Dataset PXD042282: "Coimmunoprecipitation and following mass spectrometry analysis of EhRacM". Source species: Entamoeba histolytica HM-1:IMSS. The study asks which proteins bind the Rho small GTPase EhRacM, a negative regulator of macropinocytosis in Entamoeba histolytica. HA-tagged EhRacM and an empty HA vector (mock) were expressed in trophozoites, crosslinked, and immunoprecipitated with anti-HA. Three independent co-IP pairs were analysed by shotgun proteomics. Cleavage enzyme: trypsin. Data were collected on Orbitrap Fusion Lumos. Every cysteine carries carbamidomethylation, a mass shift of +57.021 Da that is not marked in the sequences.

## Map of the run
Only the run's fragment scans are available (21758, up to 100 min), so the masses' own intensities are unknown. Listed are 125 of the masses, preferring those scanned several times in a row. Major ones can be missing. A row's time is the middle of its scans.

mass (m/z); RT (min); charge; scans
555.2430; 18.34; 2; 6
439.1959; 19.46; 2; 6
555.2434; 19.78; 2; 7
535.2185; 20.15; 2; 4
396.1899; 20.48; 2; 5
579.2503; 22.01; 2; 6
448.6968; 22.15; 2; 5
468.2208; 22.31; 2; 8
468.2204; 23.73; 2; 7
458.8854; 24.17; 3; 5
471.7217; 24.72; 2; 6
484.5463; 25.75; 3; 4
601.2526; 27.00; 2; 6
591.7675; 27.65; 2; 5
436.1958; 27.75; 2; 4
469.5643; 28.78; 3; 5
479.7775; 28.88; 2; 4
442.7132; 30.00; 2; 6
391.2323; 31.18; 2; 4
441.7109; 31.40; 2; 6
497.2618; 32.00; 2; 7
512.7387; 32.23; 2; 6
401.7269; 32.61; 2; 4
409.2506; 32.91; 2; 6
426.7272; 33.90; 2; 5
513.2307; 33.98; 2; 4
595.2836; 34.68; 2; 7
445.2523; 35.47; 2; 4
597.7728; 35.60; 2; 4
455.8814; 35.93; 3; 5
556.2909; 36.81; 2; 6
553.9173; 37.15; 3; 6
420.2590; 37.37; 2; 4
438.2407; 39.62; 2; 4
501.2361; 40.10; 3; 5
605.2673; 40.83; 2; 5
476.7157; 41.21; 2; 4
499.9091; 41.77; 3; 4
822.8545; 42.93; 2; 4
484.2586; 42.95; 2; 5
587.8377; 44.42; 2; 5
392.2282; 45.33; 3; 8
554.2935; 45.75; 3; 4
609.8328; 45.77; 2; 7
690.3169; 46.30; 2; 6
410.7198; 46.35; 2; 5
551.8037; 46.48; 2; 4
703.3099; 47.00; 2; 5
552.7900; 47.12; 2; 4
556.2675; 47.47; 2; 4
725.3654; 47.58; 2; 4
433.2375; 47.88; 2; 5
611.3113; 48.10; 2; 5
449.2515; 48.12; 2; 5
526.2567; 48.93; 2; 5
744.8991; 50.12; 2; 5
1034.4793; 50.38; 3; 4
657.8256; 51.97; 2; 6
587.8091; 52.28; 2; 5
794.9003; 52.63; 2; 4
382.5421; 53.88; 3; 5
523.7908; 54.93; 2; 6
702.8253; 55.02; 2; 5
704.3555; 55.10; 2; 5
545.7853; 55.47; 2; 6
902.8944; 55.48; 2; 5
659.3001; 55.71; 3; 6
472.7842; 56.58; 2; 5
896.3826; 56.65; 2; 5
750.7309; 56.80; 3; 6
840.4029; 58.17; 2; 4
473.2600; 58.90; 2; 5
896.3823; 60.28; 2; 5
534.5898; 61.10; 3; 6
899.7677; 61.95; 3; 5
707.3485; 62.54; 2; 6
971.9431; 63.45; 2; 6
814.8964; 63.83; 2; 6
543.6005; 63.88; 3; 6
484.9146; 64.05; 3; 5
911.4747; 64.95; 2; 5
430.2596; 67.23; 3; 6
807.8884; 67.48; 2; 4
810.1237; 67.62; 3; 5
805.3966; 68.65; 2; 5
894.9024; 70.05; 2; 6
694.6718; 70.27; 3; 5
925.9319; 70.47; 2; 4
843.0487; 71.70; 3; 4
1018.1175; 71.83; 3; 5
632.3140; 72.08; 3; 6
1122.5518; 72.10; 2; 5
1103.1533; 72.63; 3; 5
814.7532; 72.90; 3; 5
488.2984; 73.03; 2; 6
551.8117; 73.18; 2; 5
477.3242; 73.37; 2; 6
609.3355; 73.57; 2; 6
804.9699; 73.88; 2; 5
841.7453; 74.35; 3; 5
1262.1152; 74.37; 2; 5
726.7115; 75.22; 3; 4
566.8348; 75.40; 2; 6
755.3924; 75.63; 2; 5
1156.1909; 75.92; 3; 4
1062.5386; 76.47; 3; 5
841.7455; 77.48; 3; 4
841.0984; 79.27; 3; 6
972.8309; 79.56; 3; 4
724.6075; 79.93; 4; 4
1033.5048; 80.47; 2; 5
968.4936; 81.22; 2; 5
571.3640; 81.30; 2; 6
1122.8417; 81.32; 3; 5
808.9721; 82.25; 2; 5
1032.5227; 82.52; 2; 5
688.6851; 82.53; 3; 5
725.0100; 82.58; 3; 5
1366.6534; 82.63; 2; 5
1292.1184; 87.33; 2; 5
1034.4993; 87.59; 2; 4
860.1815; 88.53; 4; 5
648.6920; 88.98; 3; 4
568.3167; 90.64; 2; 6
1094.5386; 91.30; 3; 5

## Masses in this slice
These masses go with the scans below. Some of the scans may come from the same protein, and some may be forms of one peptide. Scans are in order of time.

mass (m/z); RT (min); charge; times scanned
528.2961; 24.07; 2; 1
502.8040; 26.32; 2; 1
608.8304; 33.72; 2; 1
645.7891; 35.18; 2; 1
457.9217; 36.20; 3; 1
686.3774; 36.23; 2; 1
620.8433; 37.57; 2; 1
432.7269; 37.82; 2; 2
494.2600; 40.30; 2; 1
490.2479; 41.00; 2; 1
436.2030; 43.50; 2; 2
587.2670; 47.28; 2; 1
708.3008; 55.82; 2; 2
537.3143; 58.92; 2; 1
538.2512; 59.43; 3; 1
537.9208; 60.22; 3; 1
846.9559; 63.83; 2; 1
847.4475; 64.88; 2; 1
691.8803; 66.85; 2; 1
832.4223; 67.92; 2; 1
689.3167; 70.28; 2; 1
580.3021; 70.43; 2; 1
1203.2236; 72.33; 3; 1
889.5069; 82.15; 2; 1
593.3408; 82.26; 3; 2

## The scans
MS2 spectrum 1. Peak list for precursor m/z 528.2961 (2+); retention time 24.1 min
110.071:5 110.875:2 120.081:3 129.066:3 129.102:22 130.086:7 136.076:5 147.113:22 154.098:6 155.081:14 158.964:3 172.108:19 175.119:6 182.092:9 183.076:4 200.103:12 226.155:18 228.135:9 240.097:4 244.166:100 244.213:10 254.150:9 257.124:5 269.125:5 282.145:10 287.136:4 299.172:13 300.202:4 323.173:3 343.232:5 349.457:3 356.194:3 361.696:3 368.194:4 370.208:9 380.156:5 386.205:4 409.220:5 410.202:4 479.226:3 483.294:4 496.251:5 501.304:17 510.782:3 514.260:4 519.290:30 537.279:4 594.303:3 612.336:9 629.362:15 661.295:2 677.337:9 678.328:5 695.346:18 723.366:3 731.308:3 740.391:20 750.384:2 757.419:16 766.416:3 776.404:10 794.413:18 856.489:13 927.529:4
Top hit: QAVQQGTVPK
Confidence: confident
Ion assignments: y1-H2O+ = 129.102, y1-NH3+ = 130.086, y1+ = 147.113, a2+ = 172.108, b2-H2O+ = 182.092, b2-NH3+ = 183.076, b2+ = 200.103, y2-H2O+ = 226.155, internal-VQ = 228.135, y2+ = 244.166, internal-QQ = 257.124, internal-QGT-H2O = 269.125, b3-NH3+ = 282.145, internal-QGT = 287.136, b3+ = 299.172, y3+ = 343.232, internal-VQQ = 356.194, y7-H2O++ = 370.208, internal-QGTV = 386.205, b4-H2O+ = 409.220, b4-NH3+ = 410.202, y5-H2O+ = 483.294, y5+ = 501.304, precursor-H2O++ = 519.290, b5-H2O+ = 537.279, b6-H2O+ = 594.303, y6-NH3+ = 612.336, y6+ = 629.362, b7-H2O+ = 695.346, y7-NH3+ = 740.391, y7+ = 757.419, b8-H2O+ = 794.413, y8+ = 856.489, y9+ = 927.529

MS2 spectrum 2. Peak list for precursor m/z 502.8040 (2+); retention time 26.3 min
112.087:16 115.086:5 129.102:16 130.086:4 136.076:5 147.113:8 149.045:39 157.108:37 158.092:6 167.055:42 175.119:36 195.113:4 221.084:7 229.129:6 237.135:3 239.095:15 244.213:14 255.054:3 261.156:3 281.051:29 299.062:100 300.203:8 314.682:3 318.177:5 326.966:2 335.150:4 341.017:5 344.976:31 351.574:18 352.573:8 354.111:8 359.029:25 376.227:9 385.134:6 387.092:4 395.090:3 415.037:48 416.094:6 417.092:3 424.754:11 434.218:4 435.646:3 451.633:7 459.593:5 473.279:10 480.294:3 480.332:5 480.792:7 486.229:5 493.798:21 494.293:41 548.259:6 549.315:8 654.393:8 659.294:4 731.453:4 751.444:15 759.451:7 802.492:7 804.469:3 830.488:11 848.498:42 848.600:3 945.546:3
Top hit: RPPPTPIAR
Confidence: confident
Ion assignments: immonium R-NH3 = 112.087, y1-H2O+ = 157.108, y1-NH3+ = 158.092, y1+ = 175.119, y2-NH3+ = 229.129, b2-NH3+ = 237.135, b6-H2O++ = 314.682, y7++ = 376.227, y8++ = 424.754, precursor-H2O++ = 493.798, precursor-NH3++ = 494.293, b5+ = 549.315, y6+ = 654.393, a7+ = 731.453, y7+ = 751.444, b7+ = 759.451, a8+ = 802.492, b8+ = 830.488, y8+ = 848.498

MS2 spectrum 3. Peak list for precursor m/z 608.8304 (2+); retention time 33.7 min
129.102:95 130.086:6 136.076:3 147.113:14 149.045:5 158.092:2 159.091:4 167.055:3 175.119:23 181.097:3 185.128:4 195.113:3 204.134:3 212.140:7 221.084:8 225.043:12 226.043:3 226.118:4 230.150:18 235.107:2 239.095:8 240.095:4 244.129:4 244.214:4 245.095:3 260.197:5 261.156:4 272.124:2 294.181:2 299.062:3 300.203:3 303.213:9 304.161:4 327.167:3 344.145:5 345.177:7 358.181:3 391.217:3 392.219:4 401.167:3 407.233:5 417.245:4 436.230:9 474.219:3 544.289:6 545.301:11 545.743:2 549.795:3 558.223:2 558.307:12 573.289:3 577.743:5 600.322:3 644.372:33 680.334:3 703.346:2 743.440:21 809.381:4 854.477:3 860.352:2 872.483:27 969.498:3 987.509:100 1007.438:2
Top hit: TKDEVVQIER
Confidence: confident
Ion assignments: y1-NH3+ = 158.092, y1+ = 175.119, b2-H2O+ = 212.140, b2+ = 230.150, internal-KD = 244.129, y2+ = 304.161, b3-H2O+ = 327.167, internal-DEV = 344.145, b3+ = 345.177, y3+ = 417.245, b4+ = 474.219, y4+ = 545.301, y9-NH3++ = 549.795, y9++ = 558.307, b5+ = 573.289, precursor-NH3++ = 600.322, y5+ = 644.372, y6+ = 743.440, y7-H2O+ = 854.477, y7+ = 872.483, y8-H2O+ = 969.498, y8+ = 987.509

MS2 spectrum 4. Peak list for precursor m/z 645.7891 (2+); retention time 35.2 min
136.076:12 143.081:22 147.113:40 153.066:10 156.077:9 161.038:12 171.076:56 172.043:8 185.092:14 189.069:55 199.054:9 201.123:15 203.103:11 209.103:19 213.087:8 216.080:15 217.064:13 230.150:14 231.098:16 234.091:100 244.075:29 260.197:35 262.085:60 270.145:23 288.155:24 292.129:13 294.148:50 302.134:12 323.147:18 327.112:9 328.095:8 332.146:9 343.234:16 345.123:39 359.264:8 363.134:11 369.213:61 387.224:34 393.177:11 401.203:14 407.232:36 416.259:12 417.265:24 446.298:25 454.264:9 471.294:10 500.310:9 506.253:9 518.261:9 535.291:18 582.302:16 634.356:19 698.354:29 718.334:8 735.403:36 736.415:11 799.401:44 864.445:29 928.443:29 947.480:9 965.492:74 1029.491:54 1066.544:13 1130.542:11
Top hit: CTTETYQLM[+15.9949]K
Confidence: confident
Ion assignments: immonium Y = 136.076, y1+ = 147.113, y2-CH4SO+ = 230.150, a2+ = 234.091, b2-H2O+ = 244.075, b2+ = 262.085, y2+ = 294.148, internal-TTE = 332.146, y3-CH4SO+ = 343.234, b3-H2O+ = 345.123, b3+ = 363.134, internal-TYQ = 393.177, y3+ = 407.232, y4-CH4SO+ = 471.294, y4-NH3+ = 518.261, y4+ = 535.291, y5-CH4SO+ = 634.356, y5+ = 698.354, y6-CH4SO+ = 735.403, y6+ = 799.401, y7-CH4SO+ = 864.445, y7+ = 928.443, y8-CH4SO+ = 965.492, y8+ = 1029.491, y9-CH4SO+ = 1066.544, y9+ = 1130.542

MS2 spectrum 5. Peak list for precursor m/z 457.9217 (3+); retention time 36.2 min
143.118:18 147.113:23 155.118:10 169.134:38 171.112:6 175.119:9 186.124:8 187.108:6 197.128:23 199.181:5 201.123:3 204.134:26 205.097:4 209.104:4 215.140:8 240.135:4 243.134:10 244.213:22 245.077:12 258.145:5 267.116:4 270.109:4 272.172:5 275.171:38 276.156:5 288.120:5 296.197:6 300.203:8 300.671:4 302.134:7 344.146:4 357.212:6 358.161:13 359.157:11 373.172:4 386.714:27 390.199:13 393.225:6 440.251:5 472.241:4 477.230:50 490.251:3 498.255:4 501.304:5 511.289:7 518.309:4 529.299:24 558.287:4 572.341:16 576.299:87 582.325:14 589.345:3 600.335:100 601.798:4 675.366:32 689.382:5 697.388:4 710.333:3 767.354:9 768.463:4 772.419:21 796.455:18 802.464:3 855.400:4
Top hit: KLDTAAPVVSDAGK
Confidence: confident
Ion assignments: y1+ = 147.113, internal-PV-CO = 169.134, y2-H2O+ = 186.124, y2-NH3+ = 187.108, internal-PV = 197.128, y2+ = 204.134, internal-AAP = 240.135, y3-NH3+ = 258.145, internal-DTA-H2O = 270.109, y3+ = 275.171, internal-DTA = 288.120, internal-PVV = 296.197, b6++ = 300.671, internal-VSD = 302.134, b3+ = 357.212, internal-DTAA = 359.157, y4-NH3+ = 373.172, y8++ = 386.714, y4+ = 390.199, b4-H2O+ = 440.251, y5+ = 477.230, internal-PVVSD = 498.255, a5+ = 501.304, b5-H2O+ = 511.289, b5+ = 529.299, y6-H2O+ = 558.287, a6+ = 572.341, y6+ = 576.299, b6-H2O+ = 582.325, b6+ = 600.335, y7+ = 675.366, b7+ = 697.388, a8+ = 768.463, y8+ = 772.419, b8+ = 796.455

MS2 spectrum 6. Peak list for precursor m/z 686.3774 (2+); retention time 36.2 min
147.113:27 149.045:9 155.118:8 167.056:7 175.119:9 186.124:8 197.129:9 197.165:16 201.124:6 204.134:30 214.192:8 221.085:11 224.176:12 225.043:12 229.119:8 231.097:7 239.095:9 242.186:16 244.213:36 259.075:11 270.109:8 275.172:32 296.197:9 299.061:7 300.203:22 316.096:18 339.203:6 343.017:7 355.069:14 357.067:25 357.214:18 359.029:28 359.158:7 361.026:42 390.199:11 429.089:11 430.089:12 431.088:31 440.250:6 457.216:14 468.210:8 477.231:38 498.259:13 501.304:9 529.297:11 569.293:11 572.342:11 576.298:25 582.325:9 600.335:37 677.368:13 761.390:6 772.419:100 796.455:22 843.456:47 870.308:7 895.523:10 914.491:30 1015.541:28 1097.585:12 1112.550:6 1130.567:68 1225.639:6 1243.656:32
The same neutral mass as scan 5, in a different charge state and at about the same time. Shared peaks include scan 5's b8+, y1+, y2+, y3+, y4+, y5+, y6+ and y8+.
Top hit: KLDTAAPVVSDAGK
Confidence: confident
Ion assignments: y1+ = 147.113, y2-H2O+ = 186.124, internal-PV = 197.129, internal-LD-CO = 201.124, y2+ = 204.134, a2+ = 214.192, b2-H2O+ = 224.176, internal-LD = 229.119, b2+ = 242.186, y3+ = 275.172, internal-PVV = 296.197, b3-H2O+ = 339.203, b3+ = 357.214, internal-DTAA = 359.158, y4+ = 390.199, b4-H2O+ = 440.250, y5+ = 477.231, internal-PVVSD = 498.259, a5+ = 501.304, b5+ = 529.297, internal-PVVSDA = 569.293, a6+ = 572.342, y6+ = 576.298, b6-H2O+ = 582.325, b6+ = 600.335, precursor-H2O++ = 677.368, y8+ = 772.419, b8+ = 796.455, y9+ = 843.456, b9+ = 895.523, y10+ = 914.491, y11+ = 1015.541, b11+ = 1097.585, y12-H2O+ = 1112.550, y12+ = 1130.567, b13+ = 1225.639, y13+ = 1243.656

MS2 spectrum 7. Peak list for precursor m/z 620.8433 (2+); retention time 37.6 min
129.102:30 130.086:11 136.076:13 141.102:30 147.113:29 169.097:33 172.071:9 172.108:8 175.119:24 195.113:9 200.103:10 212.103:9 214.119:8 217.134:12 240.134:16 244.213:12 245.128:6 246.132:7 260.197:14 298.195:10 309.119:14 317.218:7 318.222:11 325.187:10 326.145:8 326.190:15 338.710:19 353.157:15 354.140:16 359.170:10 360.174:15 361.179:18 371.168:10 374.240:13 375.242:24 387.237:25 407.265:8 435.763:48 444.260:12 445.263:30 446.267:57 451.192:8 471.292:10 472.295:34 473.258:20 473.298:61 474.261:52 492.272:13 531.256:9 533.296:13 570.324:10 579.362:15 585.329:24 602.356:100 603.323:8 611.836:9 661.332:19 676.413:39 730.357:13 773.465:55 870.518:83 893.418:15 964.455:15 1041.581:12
Top hit: QAGNPPPPPPIR
Confidence: confident
Ion assignments: a2+ = 172.108, y1+ = 175.119, b2+ = 200.103, y6++ = 338.710, b4-H2O+ = 353.157, b4-NH3+ = 354.140, b4+ = 371.168, y7++ = 387.237, y8++ = 435.763, b5-NH3+ = 451.192, y5+ = 579.362, precursor-H2O++ = 611.836, y6+ = 676.413, y7+ = 773.465, y8+ = 870.518, y10+ = 1041.581

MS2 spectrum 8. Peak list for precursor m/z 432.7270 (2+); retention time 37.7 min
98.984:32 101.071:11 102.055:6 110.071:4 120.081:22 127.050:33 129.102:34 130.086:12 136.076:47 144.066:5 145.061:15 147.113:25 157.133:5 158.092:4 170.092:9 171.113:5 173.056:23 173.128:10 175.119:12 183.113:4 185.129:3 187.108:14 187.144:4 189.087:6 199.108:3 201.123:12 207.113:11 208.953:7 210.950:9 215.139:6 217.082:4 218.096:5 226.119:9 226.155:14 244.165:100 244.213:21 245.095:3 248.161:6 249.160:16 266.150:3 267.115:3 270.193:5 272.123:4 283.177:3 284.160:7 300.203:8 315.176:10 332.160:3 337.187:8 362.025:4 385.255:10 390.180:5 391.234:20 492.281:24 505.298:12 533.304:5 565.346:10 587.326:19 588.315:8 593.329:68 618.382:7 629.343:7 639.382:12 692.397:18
Top hit: GDVTTFPK
Confidence: confident
Ion assignments: immonium F = 120.081, y1-H2O+ = 129.102, y1-NH3+ = 130.086, a2+ = 145.061, y1+ = 147.113, b2+ = 173.056, y2-H2O+ = 226.155, y2+ = 244.165, b3+ = 272.123, y3+ = 391.234, y4+ = 492.281, y5+ = 593.329, y6+ = 692.397

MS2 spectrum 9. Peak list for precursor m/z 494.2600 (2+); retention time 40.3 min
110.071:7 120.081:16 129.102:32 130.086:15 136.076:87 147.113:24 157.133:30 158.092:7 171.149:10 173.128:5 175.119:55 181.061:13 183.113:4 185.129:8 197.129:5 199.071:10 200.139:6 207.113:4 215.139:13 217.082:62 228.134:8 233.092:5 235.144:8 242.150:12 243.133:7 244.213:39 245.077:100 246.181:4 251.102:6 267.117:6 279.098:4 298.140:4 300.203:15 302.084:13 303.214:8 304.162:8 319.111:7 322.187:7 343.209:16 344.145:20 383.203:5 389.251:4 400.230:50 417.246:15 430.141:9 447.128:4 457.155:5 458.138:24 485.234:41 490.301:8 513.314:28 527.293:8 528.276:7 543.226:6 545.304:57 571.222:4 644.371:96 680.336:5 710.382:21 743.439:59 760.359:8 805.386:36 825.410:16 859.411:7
Compared with scan 3, this peptide measures about 229.14 Da lighter. Shared peaks include that scan's y1+, y2+, y3+, y4+, y5+ and y6+. Moved by the same mass: that scan's b4+ to 245.077 (b2+ here), b5+ to 344.145 (b3+ here).
Top hit: DEVVQIER
Confidence: confident
Ion assignments: y1-NH3+ = 158.092, y1+ = 175.119, internal-VQ-CO = 200.139, internal-IE-CO = 215.139, a2+ = 217.082, internal-VQ = 228.134, internal-QI = 242.150, internal-IE = 243.133, b2+ = 245.077, y2+ = 304.162, b3+ = 344.145, y3+ = 417.246, y4-H2O+ = 527.293, y4-NH3+ = 528.276, y4+ = 545.304, y5+ = 644.371, y6+ = 743.439

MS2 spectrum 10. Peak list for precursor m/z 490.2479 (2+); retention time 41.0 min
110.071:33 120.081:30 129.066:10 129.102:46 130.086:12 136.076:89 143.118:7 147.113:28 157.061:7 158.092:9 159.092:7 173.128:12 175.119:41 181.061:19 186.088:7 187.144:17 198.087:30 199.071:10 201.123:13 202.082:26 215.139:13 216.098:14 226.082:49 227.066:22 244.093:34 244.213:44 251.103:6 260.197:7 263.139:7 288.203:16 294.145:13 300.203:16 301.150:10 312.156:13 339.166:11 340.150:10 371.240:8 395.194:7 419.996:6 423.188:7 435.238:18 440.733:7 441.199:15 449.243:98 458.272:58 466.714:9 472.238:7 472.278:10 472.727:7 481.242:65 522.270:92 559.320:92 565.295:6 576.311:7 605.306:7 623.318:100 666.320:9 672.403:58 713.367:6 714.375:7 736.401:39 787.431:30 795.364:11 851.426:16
Top hit: QDLTSM[+15.9949]LR
Confidence: confident
Ion assignments: y1-NH3+ = 158.092, y1+ = 175.119, a2+ = 216.098, b2-H2O+ = 226.082, b2-NH3+ = 227.066, b2+ = 244.093, y2+ = 288.203, b3-H2O+ = 339.166, b3-NH3+ = 340.150, y3-CH4SO+ = 371.240, y3+ = 435.238, b4-NH3+ = 441.199, y4-CH4SO+ = 458.272, precursor-H2O++ = 481.242, y4+ = 522.270, y5-CH4SO+ = 559.320, y5-H2O+ = 605.306, y5+ = 623.318, y6-CH4SO+ = 672.403, y6+ = 736.401, y7-CH4SO+ = 787.431, y7+ = 851.426

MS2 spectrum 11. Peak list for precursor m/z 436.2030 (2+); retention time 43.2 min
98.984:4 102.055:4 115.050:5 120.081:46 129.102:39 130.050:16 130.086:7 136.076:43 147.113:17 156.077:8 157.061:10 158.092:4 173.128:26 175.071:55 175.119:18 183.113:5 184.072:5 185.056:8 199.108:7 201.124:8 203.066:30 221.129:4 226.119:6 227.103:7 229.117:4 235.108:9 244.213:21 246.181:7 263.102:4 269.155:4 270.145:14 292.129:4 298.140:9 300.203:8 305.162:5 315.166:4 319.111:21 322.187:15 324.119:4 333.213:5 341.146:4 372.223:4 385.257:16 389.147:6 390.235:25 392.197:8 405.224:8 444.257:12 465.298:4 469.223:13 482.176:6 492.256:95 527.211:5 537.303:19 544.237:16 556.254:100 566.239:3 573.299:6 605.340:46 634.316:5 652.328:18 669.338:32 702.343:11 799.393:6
Top hit: DSLSM[+15.9949]FR
Confidence: confident
Ion assignments: immonium F = 120.081, y1-NH3+ = 158.092, a2+ = 175.071, y1+ = 175.119, b2-H2O+ = 185.056, b2+ = 203.066, b3-H2O+ = 298.140, y2-NH3+ = 305.162, y2+ = 322.187, y3-CH4SO+ = 405.224, y3+ = 469.223, y4-CH4SO+ = 492.256, y4+ = 556.254, y5-CH4SO+ = 605.340, y5+ = 669.338
Further peaks fit a co-eluting peptide: NDKGEIDFGSVK (3+, m/z 436.89): y1+ = 147.113, y2+ = 246.181, y3+ = 333.213, y4+ = 390.235, y5+ = 537.303, b5+ = 544.237, y6+ = 652.328

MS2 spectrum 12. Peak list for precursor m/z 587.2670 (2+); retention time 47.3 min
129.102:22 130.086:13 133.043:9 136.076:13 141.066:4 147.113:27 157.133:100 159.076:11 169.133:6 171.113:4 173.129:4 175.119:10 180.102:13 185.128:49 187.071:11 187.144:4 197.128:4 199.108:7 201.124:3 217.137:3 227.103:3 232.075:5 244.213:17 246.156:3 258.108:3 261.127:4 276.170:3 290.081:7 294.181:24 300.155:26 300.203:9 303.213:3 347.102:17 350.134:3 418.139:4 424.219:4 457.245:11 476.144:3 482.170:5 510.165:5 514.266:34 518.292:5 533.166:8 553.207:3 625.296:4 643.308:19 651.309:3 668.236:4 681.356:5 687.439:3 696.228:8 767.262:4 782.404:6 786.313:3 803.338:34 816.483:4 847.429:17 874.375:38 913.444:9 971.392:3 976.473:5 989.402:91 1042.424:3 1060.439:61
Top hit: LADACEGYFK
Confidence: confident
Ion assignments: y1-H2O+ = 129.102, y1-NH3+ = 130.086, immonium C(cam) = 133.043, immonium Y = 136.076, y1+ = 147.113, a2+ = 157.133, internal-AD-CO = 159.076, b2+ = 185.128, internal-AD = 187.071, internal-AC = 232.075, internal-ADA = 258.108, y2-H2O+ = 276.170, internal-CE = 290.081, y2+ = 294.181, b3+ = 300.155, internal-DAC = 347.102, internal-EGY = 350.134, internal-ADAC = 418.139, y3+ = 457.245, internal-DACE = 476.144, internal-CEGY = 510.165, y4+ = 514.266, y5-H2O+ = 625.296, y5+ = 643.308, y6-NH3+ = 786.313, y6+ = 803.338, y7+ = 874.375, y8-H2O+ = 971.392, y8+ = 989.402, y9-H2O+ = 1042.424, y9+ = 1060.439

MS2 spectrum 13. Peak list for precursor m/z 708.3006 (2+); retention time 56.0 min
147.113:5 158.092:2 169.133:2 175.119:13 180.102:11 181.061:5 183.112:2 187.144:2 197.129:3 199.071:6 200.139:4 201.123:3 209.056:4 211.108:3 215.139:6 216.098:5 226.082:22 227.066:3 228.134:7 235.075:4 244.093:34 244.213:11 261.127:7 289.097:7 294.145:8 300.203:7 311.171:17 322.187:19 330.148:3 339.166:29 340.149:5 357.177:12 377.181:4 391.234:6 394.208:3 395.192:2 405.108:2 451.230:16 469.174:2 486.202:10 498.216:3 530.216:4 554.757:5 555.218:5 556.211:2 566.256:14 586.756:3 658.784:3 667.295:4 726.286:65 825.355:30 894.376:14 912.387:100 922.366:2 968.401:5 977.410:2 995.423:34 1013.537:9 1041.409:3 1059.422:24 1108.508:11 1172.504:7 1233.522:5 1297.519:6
Top hit: ENLM[+15.9949]SVCDEFR
Confidence: confident
Ion assignments: y1-NH3+ = 158.092, y1+ = 175.119, internal-NL-CO = 200.139, a2+ = 216.098, b2-H2O+ = 226.082, b2-NH3+ = 227.066, internal-NL = 228.134, internal-M[+15.9949]S = 235.075, b2+ = 244.093, internal-LM[+15.9949] = 261.127, y2+ = 322.187, b3-H2O+ = 339.166, b3-NH3+ = 340.149, b3+ = 357.177, internal-CDE = 405.108, y3+ = 451.230, b4-H2O+ = 486.202, y8-CH4SO++ = 498.216, y8++ = 530.216, y9-CH4SO++ = 554.757, y4+ = 566.256, y9++ = 586.756, y5+ = 726.286, y6+ = 825.355, y7-H2O+ = 894.376, y7+ = 912.387, y8-CH4SO+ = 995.423, y8-H2O+ = 1041.409, y8+ = 1059.422, y9-CH4SO+ = 1108.508, y9+ = 1172.504

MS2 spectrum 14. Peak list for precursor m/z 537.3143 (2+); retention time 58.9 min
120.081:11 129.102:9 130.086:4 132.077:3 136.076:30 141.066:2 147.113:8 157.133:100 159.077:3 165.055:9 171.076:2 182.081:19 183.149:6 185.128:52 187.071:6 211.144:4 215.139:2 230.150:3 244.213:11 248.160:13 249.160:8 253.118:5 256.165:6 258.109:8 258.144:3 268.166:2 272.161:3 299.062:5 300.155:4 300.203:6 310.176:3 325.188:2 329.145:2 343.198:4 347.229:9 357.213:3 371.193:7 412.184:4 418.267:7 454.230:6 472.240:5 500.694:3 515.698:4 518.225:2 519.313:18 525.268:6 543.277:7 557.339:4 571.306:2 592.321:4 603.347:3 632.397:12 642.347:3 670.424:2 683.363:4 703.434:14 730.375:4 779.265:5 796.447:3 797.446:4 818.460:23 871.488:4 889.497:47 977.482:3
Top hit: ALADAITAVTK
Confidence: confident
Ion assignments: y1-H2O+ = 129.102, y1-NH3+ = 130.086, y1+ = 147.113, a2+ = 157.133, internal-AD-CO = 159.077, b2+ = 185.128, internal-AD = 187.071, internal-IT = 215.139, y2-H2O+ = 230.150, y2+ = 248.160, b3+ = 256.165, internal-ADA = 258.109, internal-TAV = 272.161, internal-LAD = 300.155, a4+ = 343.198, y3+ = 347.229, internal-AITA = 357.213, b4+ = 371.193, y4+ = 418.267, y5+ = 519.313, y6+ = 632.397, y7+ = 703.434, y8+ = 818.460, y9-H2O+ = 871.488, y9+ = 889.497

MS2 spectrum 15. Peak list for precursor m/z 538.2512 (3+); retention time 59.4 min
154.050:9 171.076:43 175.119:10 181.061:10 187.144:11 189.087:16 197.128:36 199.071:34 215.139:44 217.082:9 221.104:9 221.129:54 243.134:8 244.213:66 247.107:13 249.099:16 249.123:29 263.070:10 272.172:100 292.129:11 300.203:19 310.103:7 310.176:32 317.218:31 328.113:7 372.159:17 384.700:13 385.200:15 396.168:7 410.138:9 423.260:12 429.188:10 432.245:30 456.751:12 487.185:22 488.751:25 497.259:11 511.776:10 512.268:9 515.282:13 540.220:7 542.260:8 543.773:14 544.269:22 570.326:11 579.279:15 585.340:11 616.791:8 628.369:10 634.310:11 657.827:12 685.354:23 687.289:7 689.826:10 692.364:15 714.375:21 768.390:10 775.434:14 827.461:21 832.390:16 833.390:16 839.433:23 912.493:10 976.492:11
Top hit: ESEYQHFLM[+15.9949]N[+0.9840]GLK
Confidence: confident
Ion assignments: a2+ = 189.087, b2-H2O+ = 199.071, b2+ = 217.082, y3+ = 317.218, b3-H2O+ = 328.113, internal-YQH = 429.188, y4+ = 432.245, y8-CH4SO++ = 456.751, y8++ = 488.751, y5-CH4SO+ = 515.282, y9-NH3++ = 544.269, y5+ = 579.279, y6-CH4SO+ = 628.369, y10++ = 634.310, y11-H2O++ = 689.826, y6+ = 692.364, y7-CH4SO+ = 775.434, y7+ = 839.433, y8-CH4SO+ = 912.493, y8+ = 976.492

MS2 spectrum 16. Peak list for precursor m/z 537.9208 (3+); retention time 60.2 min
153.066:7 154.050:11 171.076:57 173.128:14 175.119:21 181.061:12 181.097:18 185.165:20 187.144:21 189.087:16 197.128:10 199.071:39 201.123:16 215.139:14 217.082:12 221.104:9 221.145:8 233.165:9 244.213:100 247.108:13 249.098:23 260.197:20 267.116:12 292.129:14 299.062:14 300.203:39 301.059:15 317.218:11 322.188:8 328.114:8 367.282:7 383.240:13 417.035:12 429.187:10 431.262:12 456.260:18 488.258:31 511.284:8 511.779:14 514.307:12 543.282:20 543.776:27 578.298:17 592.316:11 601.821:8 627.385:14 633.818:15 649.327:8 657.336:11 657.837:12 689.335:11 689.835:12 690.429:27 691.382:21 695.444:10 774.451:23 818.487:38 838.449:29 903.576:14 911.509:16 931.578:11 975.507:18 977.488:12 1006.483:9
Compared with scan 15, this peptide measures about 0.99 Da lighter. Recurring here: that scan's b2+ and y3+. Shifted by that mass: that scan's y4+ to 431.262, y5+ to 578.298, y6+ to 691.382, y7+ to 838.449, y8+ to 975.507.
Top hit: ESEYQHFLM[+15.9949]NGLK
Confidence: confident
Ion assignments: a2+ = 189.087, b2-H2O+ = 199.071, b2+ = 217.082, y2+ = 260.197, y3+ = 317.218, b3-H2O+ = 328.114, internal-YQH = 429.187, y4+ = 431.262, y8-CH4SO++ = 456.260, y8++ = 488.258, y9-NH3++ = 543.776, y5+ = 578.298, y10-CH4SO++ = 601.821, y6-CH4SO+ = 627.385, y10++ = 633.818, y11-H2O++ = 689.335, y11-H2O++ isotope = 689.835, y6+ = 691.382, y7-CH4SO+ = 774.451, y7+ = 838.449, y8-CH4SO+ = 911.509, y8+ = 975.507

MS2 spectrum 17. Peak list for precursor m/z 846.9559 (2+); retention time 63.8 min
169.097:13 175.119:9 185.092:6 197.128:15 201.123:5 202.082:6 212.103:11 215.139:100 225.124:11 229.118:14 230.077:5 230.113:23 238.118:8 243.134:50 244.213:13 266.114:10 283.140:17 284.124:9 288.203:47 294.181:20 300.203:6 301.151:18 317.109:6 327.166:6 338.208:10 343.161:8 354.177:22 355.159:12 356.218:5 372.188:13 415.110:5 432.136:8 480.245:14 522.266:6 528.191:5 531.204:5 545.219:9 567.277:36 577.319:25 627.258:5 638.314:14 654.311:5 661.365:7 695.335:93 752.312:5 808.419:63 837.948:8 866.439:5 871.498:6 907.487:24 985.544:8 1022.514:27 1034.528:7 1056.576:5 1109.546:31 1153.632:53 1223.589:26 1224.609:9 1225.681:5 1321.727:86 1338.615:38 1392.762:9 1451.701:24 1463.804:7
Top hit: QTAAPAPANGNLLADIR
Confidence: confident
Ion assignments: y1+ = 175.119, b2-H2O+ = 212.103, b2+ = 230.113, b3-H2O+ = 283.140, b3-NH3+ = 284.124, y2+ = 288.203, b3+ = 301.151, b4-H2O+ = 354.177, b4-NH3+ = 355.159, b4+ = 372.188, b6-H2O+ = 522.266, y11++ = 577.319, y13++ = 661.365, precursor-H2O++ = 837.948, y8+ = 871.498, y9+ = 985.544, y10+ = 1056.576, y11+ = 1153.632, y13+ = 1321.727, y14+ = 1392.762, y15+ = 1463.804
Further peaks fit a co-eluting peptide: EILDNSDVIGASGEFK (2+, m/z 847.42): b2+ = 243.134, y2+ = 294.181, b3+ = 356.218, y4+ = 480.245, y5+ = 567.277, y6+ = 638.314, y7+ = 695.335, y8+ = 808.419, y9+ = 907.487, y10+ = 1022.514, y11+ = 1109.546, y12+ = 1223.589, y13+ = 1338.615, y14+ = 1451.701

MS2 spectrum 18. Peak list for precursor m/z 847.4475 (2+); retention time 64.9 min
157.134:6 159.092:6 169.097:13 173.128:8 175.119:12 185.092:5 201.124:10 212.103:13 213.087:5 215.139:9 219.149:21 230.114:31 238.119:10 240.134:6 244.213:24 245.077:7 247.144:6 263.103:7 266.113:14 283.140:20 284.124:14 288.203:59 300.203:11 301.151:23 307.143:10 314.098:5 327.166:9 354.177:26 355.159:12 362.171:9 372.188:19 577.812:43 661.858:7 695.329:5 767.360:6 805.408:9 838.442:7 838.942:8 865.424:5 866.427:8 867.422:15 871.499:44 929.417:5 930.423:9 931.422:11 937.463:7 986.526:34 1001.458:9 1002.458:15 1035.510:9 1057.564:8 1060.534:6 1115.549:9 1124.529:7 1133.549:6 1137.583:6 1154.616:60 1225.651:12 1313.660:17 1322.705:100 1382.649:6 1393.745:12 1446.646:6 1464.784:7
Compared with scan 17, the neutral mass is about 0.98 Da heavier. Recurring here: that scan's b2+, b3+, b4+, y1+, y2+ and y8+. Moved by the same mass, divided by the ion's charge: scan 17's y9+ to 986.526, y10+ to 1057.564, y11+ to 1154.616, y11++ to 577.812, y13+ to 1322.705.
Top hit: QTAAPAPAN[+0.9840]GNLLADIR
Confidence: confident
Ion assignments: internal-AP = 169.097, y1+ = 175.119, b2-H2O+ = 212.103, b2-NH3+ = 213.087, b2+ = 230.114, internal-AAP = 240.134, b3-H2O+ = 283.140, b3-NH3+ = 284.124, y2+ = 288.203, b3+ = 301.151, b4-H2O+ = 354.177, b4-NH3+ = 355.159, b4+ = 372.188, y11++ = 577.812, y13++ = 661.858, precursor-H2O++ = 838.442, precursor-H2O++ isotope = 838.942, y8+ = 871.499, y9+ = 986.526, y10+ = 1057.564, y11-NH3+ = 1137.583, y11+ = 1154.616, y12+ = 1225.651, y13+ = 1322.705, y14+ = 1393.745, y15+ = 1464.784

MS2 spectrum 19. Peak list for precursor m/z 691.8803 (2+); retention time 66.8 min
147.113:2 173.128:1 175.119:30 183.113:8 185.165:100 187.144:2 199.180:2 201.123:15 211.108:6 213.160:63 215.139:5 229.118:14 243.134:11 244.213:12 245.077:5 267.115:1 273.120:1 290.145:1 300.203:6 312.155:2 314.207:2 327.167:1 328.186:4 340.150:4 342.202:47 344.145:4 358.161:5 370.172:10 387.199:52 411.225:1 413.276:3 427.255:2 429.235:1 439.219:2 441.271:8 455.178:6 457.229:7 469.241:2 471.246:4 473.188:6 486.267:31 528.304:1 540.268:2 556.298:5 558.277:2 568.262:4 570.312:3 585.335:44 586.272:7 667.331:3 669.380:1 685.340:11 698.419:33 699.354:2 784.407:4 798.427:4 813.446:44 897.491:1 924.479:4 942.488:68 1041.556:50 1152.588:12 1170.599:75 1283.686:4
Top hit: VIEVEDIVVPDR
Confidence: confident
Ion assignments: y1+ = 175.119, a2+ = 185.165, internal-EV-CO = 201.123, internal-EV-H2O = 211.108, b2+ = 213.160, internal-IE-CO = 215.139, internal-EV = 229.118, internal-IE = 243.134, internal-ED = 245.077, y2-NH3+ = 273.120, y2+ = 290.145, internal-VPD = 312.155, a3+ = 314.207, internal-DIV = 328.186, internal-EVE-H2O = 340.150, b3+ = 342.202, internal-VED = 344.145, internal-EVE = 358.161, y3-NH3+ = 370.172, y3+ = 387.199, internal-VVPD = 411.225, a4+ = 413.276, internal-DIVV = 427.255, b4+ = 441.271, internal-VEDI = 457.229, y4-NH3+ = 469.241, internal-IEVE = 471.246, internal-EVED = 473.188, y4+ = 486.267, b5+ = 570.312, y5+ = 585.335, b6-H2O+ = 667.331, b6+ = 685.340, y6+ = 698.419, b7+ = 798.427, y7+ = 813.446, b8+ = 897.491, y8-H2O+ = 924.479, y8+ = 942.488, y9+ = 1041.556, y10-H2O+ = 1152.588, y10+ = 1170.599, y11+ = 1283.686

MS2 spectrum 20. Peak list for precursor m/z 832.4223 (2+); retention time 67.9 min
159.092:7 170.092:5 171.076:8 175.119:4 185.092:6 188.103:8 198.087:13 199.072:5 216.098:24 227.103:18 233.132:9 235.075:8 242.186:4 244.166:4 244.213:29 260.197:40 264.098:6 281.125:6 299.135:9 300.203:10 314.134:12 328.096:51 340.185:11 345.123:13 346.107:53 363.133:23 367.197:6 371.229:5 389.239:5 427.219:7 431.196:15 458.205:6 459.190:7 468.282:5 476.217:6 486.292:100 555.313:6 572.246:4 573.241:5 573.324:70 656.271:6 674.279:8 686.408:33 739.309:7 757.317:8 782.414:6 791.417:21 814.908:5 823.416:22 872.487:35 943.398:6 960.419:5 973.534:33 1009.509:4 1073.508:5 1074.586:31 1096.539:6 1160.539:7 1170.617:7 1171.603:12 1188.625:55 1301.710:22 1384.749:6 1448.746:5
Top hit: QSM[+15.9949]INTTWLSPELK
Confidence: confident
Ion assignments: immonium W = 159.092, internal-SP = 185.092, a2+ = 188.103, b2-H2O+ = 198.087, b2-NH3+ = 199.072, b2+ = 216.098, internal-PE = 227.103, internal-SM[+15.9949] = 235.075, y2-H2O+ = 242.186, y2+ = 260.197, b3-CH4SO+ = 299.135, internal-SPE = 314.134, internal-PEL = 340.185, b3-H2O+ = 345.123, b3-NH3+ = 346.107, b3+ = 363.133, y3-H2O+ = 371.229, y3+ = 389.239, internal-LSPE = 427.219, b4-H2O+ = 458.205, b4-NH3+ = 459.190, y4-H2O+ = 468.282, b4+ = 476.217, y4+ = 486.292, y5-H2O+ = 555.313, b5-H2O+ = 572.246, y5+ = 573.324, b6-NH3+ = 674.279, y6+ = 686.408, precursor-H2O++ = 823.416, y7+ = 872.487, b8-H2O+ = 960.419, y8+ = 973.534, b9-H2O+ = 1073.508, y9+ = 1074.586, b10-H2O+ = 1160.539, y10-H2O+ = 1170.617, y10-NH3+ = 1171.603, y10+ = 1188.625, y11+ = 1301.710, y12-CH4SO+ = 1384.749, y12+ = 1448.746

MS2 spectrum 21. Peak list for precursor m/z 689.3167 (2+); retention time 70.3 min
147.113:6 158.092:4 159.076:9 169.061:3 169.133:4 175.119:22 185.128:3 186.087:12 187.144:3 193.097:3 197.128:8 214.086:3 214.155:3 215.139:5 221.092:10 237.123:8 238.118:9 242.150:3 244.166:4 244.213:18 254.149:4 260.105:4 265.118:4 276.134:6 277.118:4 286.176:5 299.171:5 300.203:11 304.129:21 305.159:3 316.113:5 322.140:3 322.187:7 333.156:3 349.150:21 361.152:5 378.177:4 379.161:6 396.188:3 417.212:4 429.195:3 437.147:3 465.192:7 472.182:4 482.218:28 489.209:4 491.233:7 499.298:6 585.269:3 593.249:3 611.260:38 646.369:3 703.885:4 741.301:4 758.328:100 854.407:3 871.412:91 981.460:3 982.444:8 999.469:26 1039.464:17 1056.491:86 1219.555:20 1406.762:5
Top hit: GTYGQLFECFR
Confidence: confident
Ion assignments: y1-NH3+ = 158.092, b2+ = 159.076, y1+ = 175.119, internal-GQ = 186.087, internal-YG-CO = 193.097, internal-QL-CO = 214.155, internal-YG = 221.092, internal-TY-CO = 237.123, internal-QL = 242.150, internal-TY = 265.118, internal-FE = 277.118, internal-GQL = 299.171, b3-H2O+ = 304.129, y2-NH3+ = 305.159, b3+ = 322.140, y2+ = 322.187, internal-YGQ = 349.150, b4-H2O+ = 361.152, b4+ = 379.161, internal-FEC = 437.147, y3-NH3+ = 465.192, y3+ = 482.218, b5-H2O+ = 489.209, y7-H2O++ = 491.233, y4-H2O+ = 593.249, y4+ = 611.260, y5-NH3+ = 741.301, y5+ = 758.328, y6+ = 871.412, y7-H2O+ = 981.460, y7-NH3+ = 982.444, y7+ = 999.469, y8-NH3+ = 1039.464, y8+ = 1056.491, y9+ = 1219.555

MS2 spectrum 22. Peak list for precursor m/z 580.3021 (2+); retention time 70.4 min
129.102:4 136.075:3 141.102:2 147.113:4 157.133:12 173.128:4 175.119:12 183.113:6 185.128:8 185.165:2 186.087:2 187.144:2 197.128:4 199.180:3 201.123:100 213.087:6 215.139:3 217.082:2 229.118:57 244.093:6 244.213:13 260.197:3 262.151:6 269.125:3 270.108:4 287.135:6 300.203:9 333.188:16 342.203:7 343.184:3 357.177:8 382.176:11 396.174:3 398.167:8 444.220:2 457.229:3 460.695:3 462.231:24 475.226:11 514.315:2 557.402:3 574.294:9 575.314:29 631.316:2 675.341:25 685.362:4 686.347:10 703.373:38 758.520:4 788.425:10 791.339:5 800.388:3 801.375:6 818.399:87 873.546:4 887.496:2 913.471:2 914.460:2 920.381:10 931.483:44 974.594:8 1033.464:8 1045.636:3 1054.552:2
Top hit: DLLDQLEASR
Confidence: confident
Ion assignments: y1+ = 175.119, a2+ = 201.123, b2+ = 229.118, internal-DQ = 244.093, y2+ = 262.151, y3+ = 333.188, b3+ = 342.203, y6-H2O++ = 343.184, internal-LDQ = 357.177, y4-H2O+ = 444.220, b4+ = 457.229, y4+ = 462.231, y5+ = 575.314, y6-H2O+ = 685.362, y6-NH3+ = 686.347, y6+ = 703.373, y7-H2O+ = 800.388, y7-NH3+ = 801.375, y7+ = 818.399, y8-H2O+ = 913.471, y8-NH3+ = 914.460, y8+ = 931.483

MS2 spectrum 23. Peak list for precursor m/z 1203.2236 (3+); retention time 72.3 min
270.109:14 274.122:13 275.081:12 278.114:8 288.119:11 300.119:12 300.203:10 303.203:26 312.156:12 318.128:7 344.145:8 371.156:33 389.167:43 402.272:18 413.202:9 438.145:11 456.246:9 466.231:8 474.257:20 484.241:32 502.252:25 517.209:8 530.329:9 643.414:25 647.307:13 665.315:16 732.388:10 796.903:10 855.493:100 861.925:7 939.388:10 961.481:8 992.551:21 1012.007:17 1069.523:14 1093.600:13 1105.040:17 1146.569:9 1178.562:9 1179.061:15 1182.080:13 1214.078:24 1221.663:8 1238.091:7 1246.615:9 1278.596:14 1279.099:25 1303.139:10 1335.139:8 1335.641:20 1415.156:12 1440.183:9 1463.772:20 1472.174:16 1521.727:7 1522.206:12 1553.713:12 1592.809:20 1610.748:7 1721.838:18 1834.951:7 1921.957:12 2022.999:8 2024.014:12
Top hit: ATDTLYNCLEAM[+15.9949]ADTSLEEGGQQTHPDLQVGVK
Confidence: confident
Ion assignments: b3-H2O+ = 270.109, internal-CL = 274.122, internal-NC = 275.081, internal-YN = 278.114, b3+ = 288.119, internal-TDT-H2O = 300.119, y3+ = 303.203, internal-TDT = 318.128, b4-H2O+ = 371.156, b4+ = 389.167, y4+ = 402.272, internal-YNC = 438.145, internal-DLQV = 456.246, a5+ = 474.257, b5-H2O+ = 484.241, b5+ = 502.252, internal-NCLE = 517.209, y5+ = 530.329, y6+ = 643.414, b6-H2O+ = 647.307, b6+ = 665.315, y14++ = 732.388, y15++ = 796.903, y8+ = 855.493, b8+ = 939.388, y18++ = 961.481, y9+ = 992.551, y19++ = 1012.007, y20++ = 1069.523, y10+ = 1093.600, y21++ = 1105.040, y22++ = 1178.562, y22++ isotope = 1179.061, y23-CH4SO++ = 1182.080, y23++ = 1214.078, y11+ = 1221.663, y24++ = 1278.596, y24++ isotope = 1279.099, y25-CH4SO++ = 1303.139, y25++ = 1335.139, y25++ isotope = 1335.641, y26++ = 1415.156, y27-CH4SO++ = 1440.183, y14+ = 1463.772, y27++ = 1472.174, y28++ = 1553.713, y15+ = 1592.809, y16+ = 1721.838, y18+ = 1921.957, y19+ = 2022.999, y19+ isotope = 2024.014

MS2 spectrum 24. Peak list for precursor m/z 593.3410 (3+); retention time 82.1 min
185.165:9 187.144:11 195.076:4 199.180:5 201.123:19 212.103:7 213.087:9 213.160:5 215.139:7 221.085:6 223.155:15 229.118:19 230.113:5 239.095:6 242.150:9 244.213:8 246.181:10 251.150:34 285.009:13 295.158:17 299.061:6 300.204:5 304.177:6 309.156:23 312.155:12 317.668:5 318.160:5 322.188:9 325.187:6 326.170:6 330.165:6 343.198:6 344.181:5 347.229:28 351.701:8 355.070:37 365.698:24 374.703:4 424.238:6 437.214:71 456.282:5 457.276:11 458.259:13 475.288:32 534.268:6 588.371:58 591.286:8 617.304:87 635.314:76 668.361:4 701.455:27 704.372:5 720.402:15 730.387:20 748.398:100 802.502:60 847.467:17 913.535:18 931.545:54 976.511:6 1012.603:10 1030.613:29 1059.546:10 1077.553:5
Top hit: HLADPTIVETLIQTVK
Confidence: confident
Ion assignments: internal-IV-CO = 185.165, internal-TI-CO = 187.144, internal-TV = 201.123, internal-QT-H2O = 212.103, internal-DP = 213.087, internal-IV = 213.160, internal-TI = 215.139, a2+ = 223.155, internal-VE = 229.118, internal-QT = 230.113, internal-IQ = 242.150, y2+ = 246.181, b2+ = 251.150, b3-H2O+ = 304.177, b6-H2O++ = 309.156, internal-VET-H2O = 312.155, b6++ = 318.160, b3+ = 322.188, internal-IQT-H2O = 325.187, internal-ETL-H2O = 326.170, internal-VET = 330.165, internal-IQT = 343.198, internal-ETL = 344.181, y3+ = 347.229, b7-H2O++ = 365.698, b7++ = 374.703, b8++ = 424.238, b4+ = 437.214, internal-TLIQ = 456.282, y4-H2O+ = 457.276, y4-NH3+ = 458.259, y4+ = 475.288, b5+ = 534.268, y5+ = 588.371, b6-H2O+ = 617.304, b6+ = 635.314, y6+ = 701.455, y13-NH3++ = 720.402, b7-H2O+ = 730.387, b7+ = 748.398, y7+ = 802.502, b8+ = 847.467, y8-H2O+ = 913.535, y8+ = 931.545, b9+ = 976.511, y9-H2O+ = 1012.603, y9+ = 1030.613, b10-H2O+ = 1059.546, b10+ = 1077.553

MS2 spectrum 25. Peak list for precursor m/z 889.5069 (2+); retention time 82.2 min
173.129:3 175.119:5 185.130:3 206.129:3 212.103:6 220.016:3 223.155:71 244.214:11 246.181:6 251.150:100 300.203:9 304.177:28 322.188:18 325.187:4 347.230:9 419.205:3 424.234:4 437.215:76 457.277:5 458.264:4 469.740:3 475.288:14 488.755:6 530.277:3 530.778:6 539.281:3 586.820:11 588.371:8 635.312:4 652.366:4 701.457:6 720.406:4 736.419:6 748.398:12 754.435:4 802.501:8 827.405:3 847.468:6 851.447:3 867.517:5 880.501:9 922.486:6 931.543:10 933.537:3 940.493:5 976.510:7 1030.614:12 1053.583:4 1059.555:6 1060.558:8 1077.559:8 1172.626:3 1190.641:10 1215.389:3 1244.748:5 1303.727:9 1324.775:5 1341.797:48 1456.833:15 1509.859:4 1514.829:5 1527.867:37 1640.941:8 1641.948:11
Same neutral mass as scan 24, at another charge and at about the same time. Recurring here: that scan's y2+, y3+, y4+, y5+, y6+, y7+, y8+ and y9+.
Top hit: HLADPTIVETLIQTVK
Confidence: confident
Ion assignments: internal-LA = 185.130, a2+ = 223.155, y2+ = 246.181, b2+ = 251.150, b3-H2O+ = 304.177, b3+ = 322.188, y3+ = 347.230, b4-H2O+ = 419.205, b8++ = 424.234, b4+ = 437.215, y4-H2O+ = 457.277, y4-NH3+ = 458.264, y4+ = 475.288, b9++ = 488.755, b10-H2O++ = 530.277, b10++ = 539.281, b11-H2O++ = 586.820, y5+ = 588.371, b6+ = 635.312, b12++ = 652.366, y6+ = 701.457, y13-NH3++ = 720.406, b7+ = 748.398, y7+ = 802.501, b8+ = 847.468, precursor-H2O++ = 880.501, y8+ = 931.543, b9+ = 976.510, y9+ = 1030.614, b10-H2O+ = 1059.555, b10+ = 1077.559, b11-H2O+ = 1172.626, b11+ = 1190.641, y11+ = 1244.748, b12+ = 1303.727, y12-NH3+ = 1324.775, y12+ = 1341.797, y13+ = 1456.833, y14-H2O+ = 1509.859, b14-H2O+ = 1514.829, y14+ = 1527.867, y15+ = 1640.941, y15+ isotope = 1641.948

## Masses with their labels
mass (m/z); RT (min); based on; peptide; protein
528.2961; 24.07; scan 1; QAVQQGTVPK; WH2 domain-containing protein (C4MAN6)
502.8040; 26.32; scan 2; RPPPTPIAR; WH2 domain-containing protein (C4MAN6)
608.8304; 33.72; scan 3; TKDEVVQIER; WH2 domain-containing protein (C4MAN6)
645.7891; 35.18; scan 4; CTTETYQLM[+15.9949]K; WH2 domain-containing protein (C4MAN6)
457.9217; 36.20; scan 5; KLDTAAPVVSDAGK; WH2 domain-containing protein (C4MAN6)
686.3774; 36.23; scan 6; KLDTAAPVVSDAGK; WH2 domain-containing protein (C4MAN6)
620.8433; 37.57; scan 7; QAGNPPPPPPIR; WH2 domain-containing protein (C4MAN6)
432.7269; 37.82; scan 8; GDVTTFPK; WH2 domain-containing protein (C4MAN6)
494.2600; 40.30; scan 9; DEVVQIER; WH2 domain-containing protein (C4MAN6)
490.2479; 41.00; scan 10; QDLTSM[+15.9949]LR; WH2 domain-containing protein (C4MAN6)
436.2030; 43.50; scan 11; DSLSM[+15.9949]FR; WH2 domain-containing protein (C4MAN6)
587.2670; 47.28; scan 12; LADACEGYFK; WH2 domain-containing protein (C4MAN6)
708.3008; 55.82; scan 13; ENLM[+15.9949]SVCDEFR; WH2 domain-containing protein (C4MAN6)
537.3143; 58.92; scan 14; ALADAITAVTK; WH2 domain-containing protein (C4MAN6)
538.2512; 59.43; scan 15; ESEYQHFLM[+15.9949]N[+0.9840]GLK; WH2 domain-containing protein (C4MAN6)
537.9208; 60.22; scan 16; ESEYQHFLM[+15.9949]NGLK; WH2 domain-containing protein (C4MAN6)
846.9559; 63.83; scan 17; QTAAPAPANGNLLADIR; WH2 domain-containing protein (C4MAN6)
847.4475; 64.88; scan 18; QTAAPAPAN[+0.9840]GNLLADIR; WH2 domain-containing protein (C4MAN6)
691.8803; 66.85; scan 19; VIEVEDIVVPDR; WH2 domain-containing protein (C4MAN6)
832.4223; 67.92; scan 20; QSM[+15.9949]INTTWLSPELK; WH2 domain-containing protein (C4MAN6)
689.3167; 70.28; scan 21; GTYGQLFECFR; WH2 domain-containing protein (C4MAN6)
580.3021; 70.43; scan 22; DLLDQLEASR; WH2 domain-containing protein (C4MAN6)
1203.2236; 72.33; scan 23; ATDTLYNCLEAM[+15.9949]ADTSLEEGGQQTHPDLQVGVK; WH2 domain-containing protein (C4MAN6)
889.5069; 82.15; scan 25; HLADPTIVETLIQTVK; WH2 domain-containing protein (C4MAN6)
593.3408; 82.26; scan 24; HLADPTIVETLIQTVK; WH2 domain-containing protein (C4MAN6)

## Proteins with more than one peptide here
- Scans 1, 2, 3, 4, 5, 6, 7, 8, 9, 10, 11, 12, 13, 14, 15, 16, 17, 18, 19, 20, 21, 22, 23, 24 and 25: 21 peptides of WH2 domain-containing protein (EHI_016130, C4MAN6). These scans cover residues 10-29, 38-47, 55-87, 98-108, 116-123, 166-176, 178-208, 255-268, 280-315, 325-345, 408-419, 435-451 and 463-484 of its 510 residues.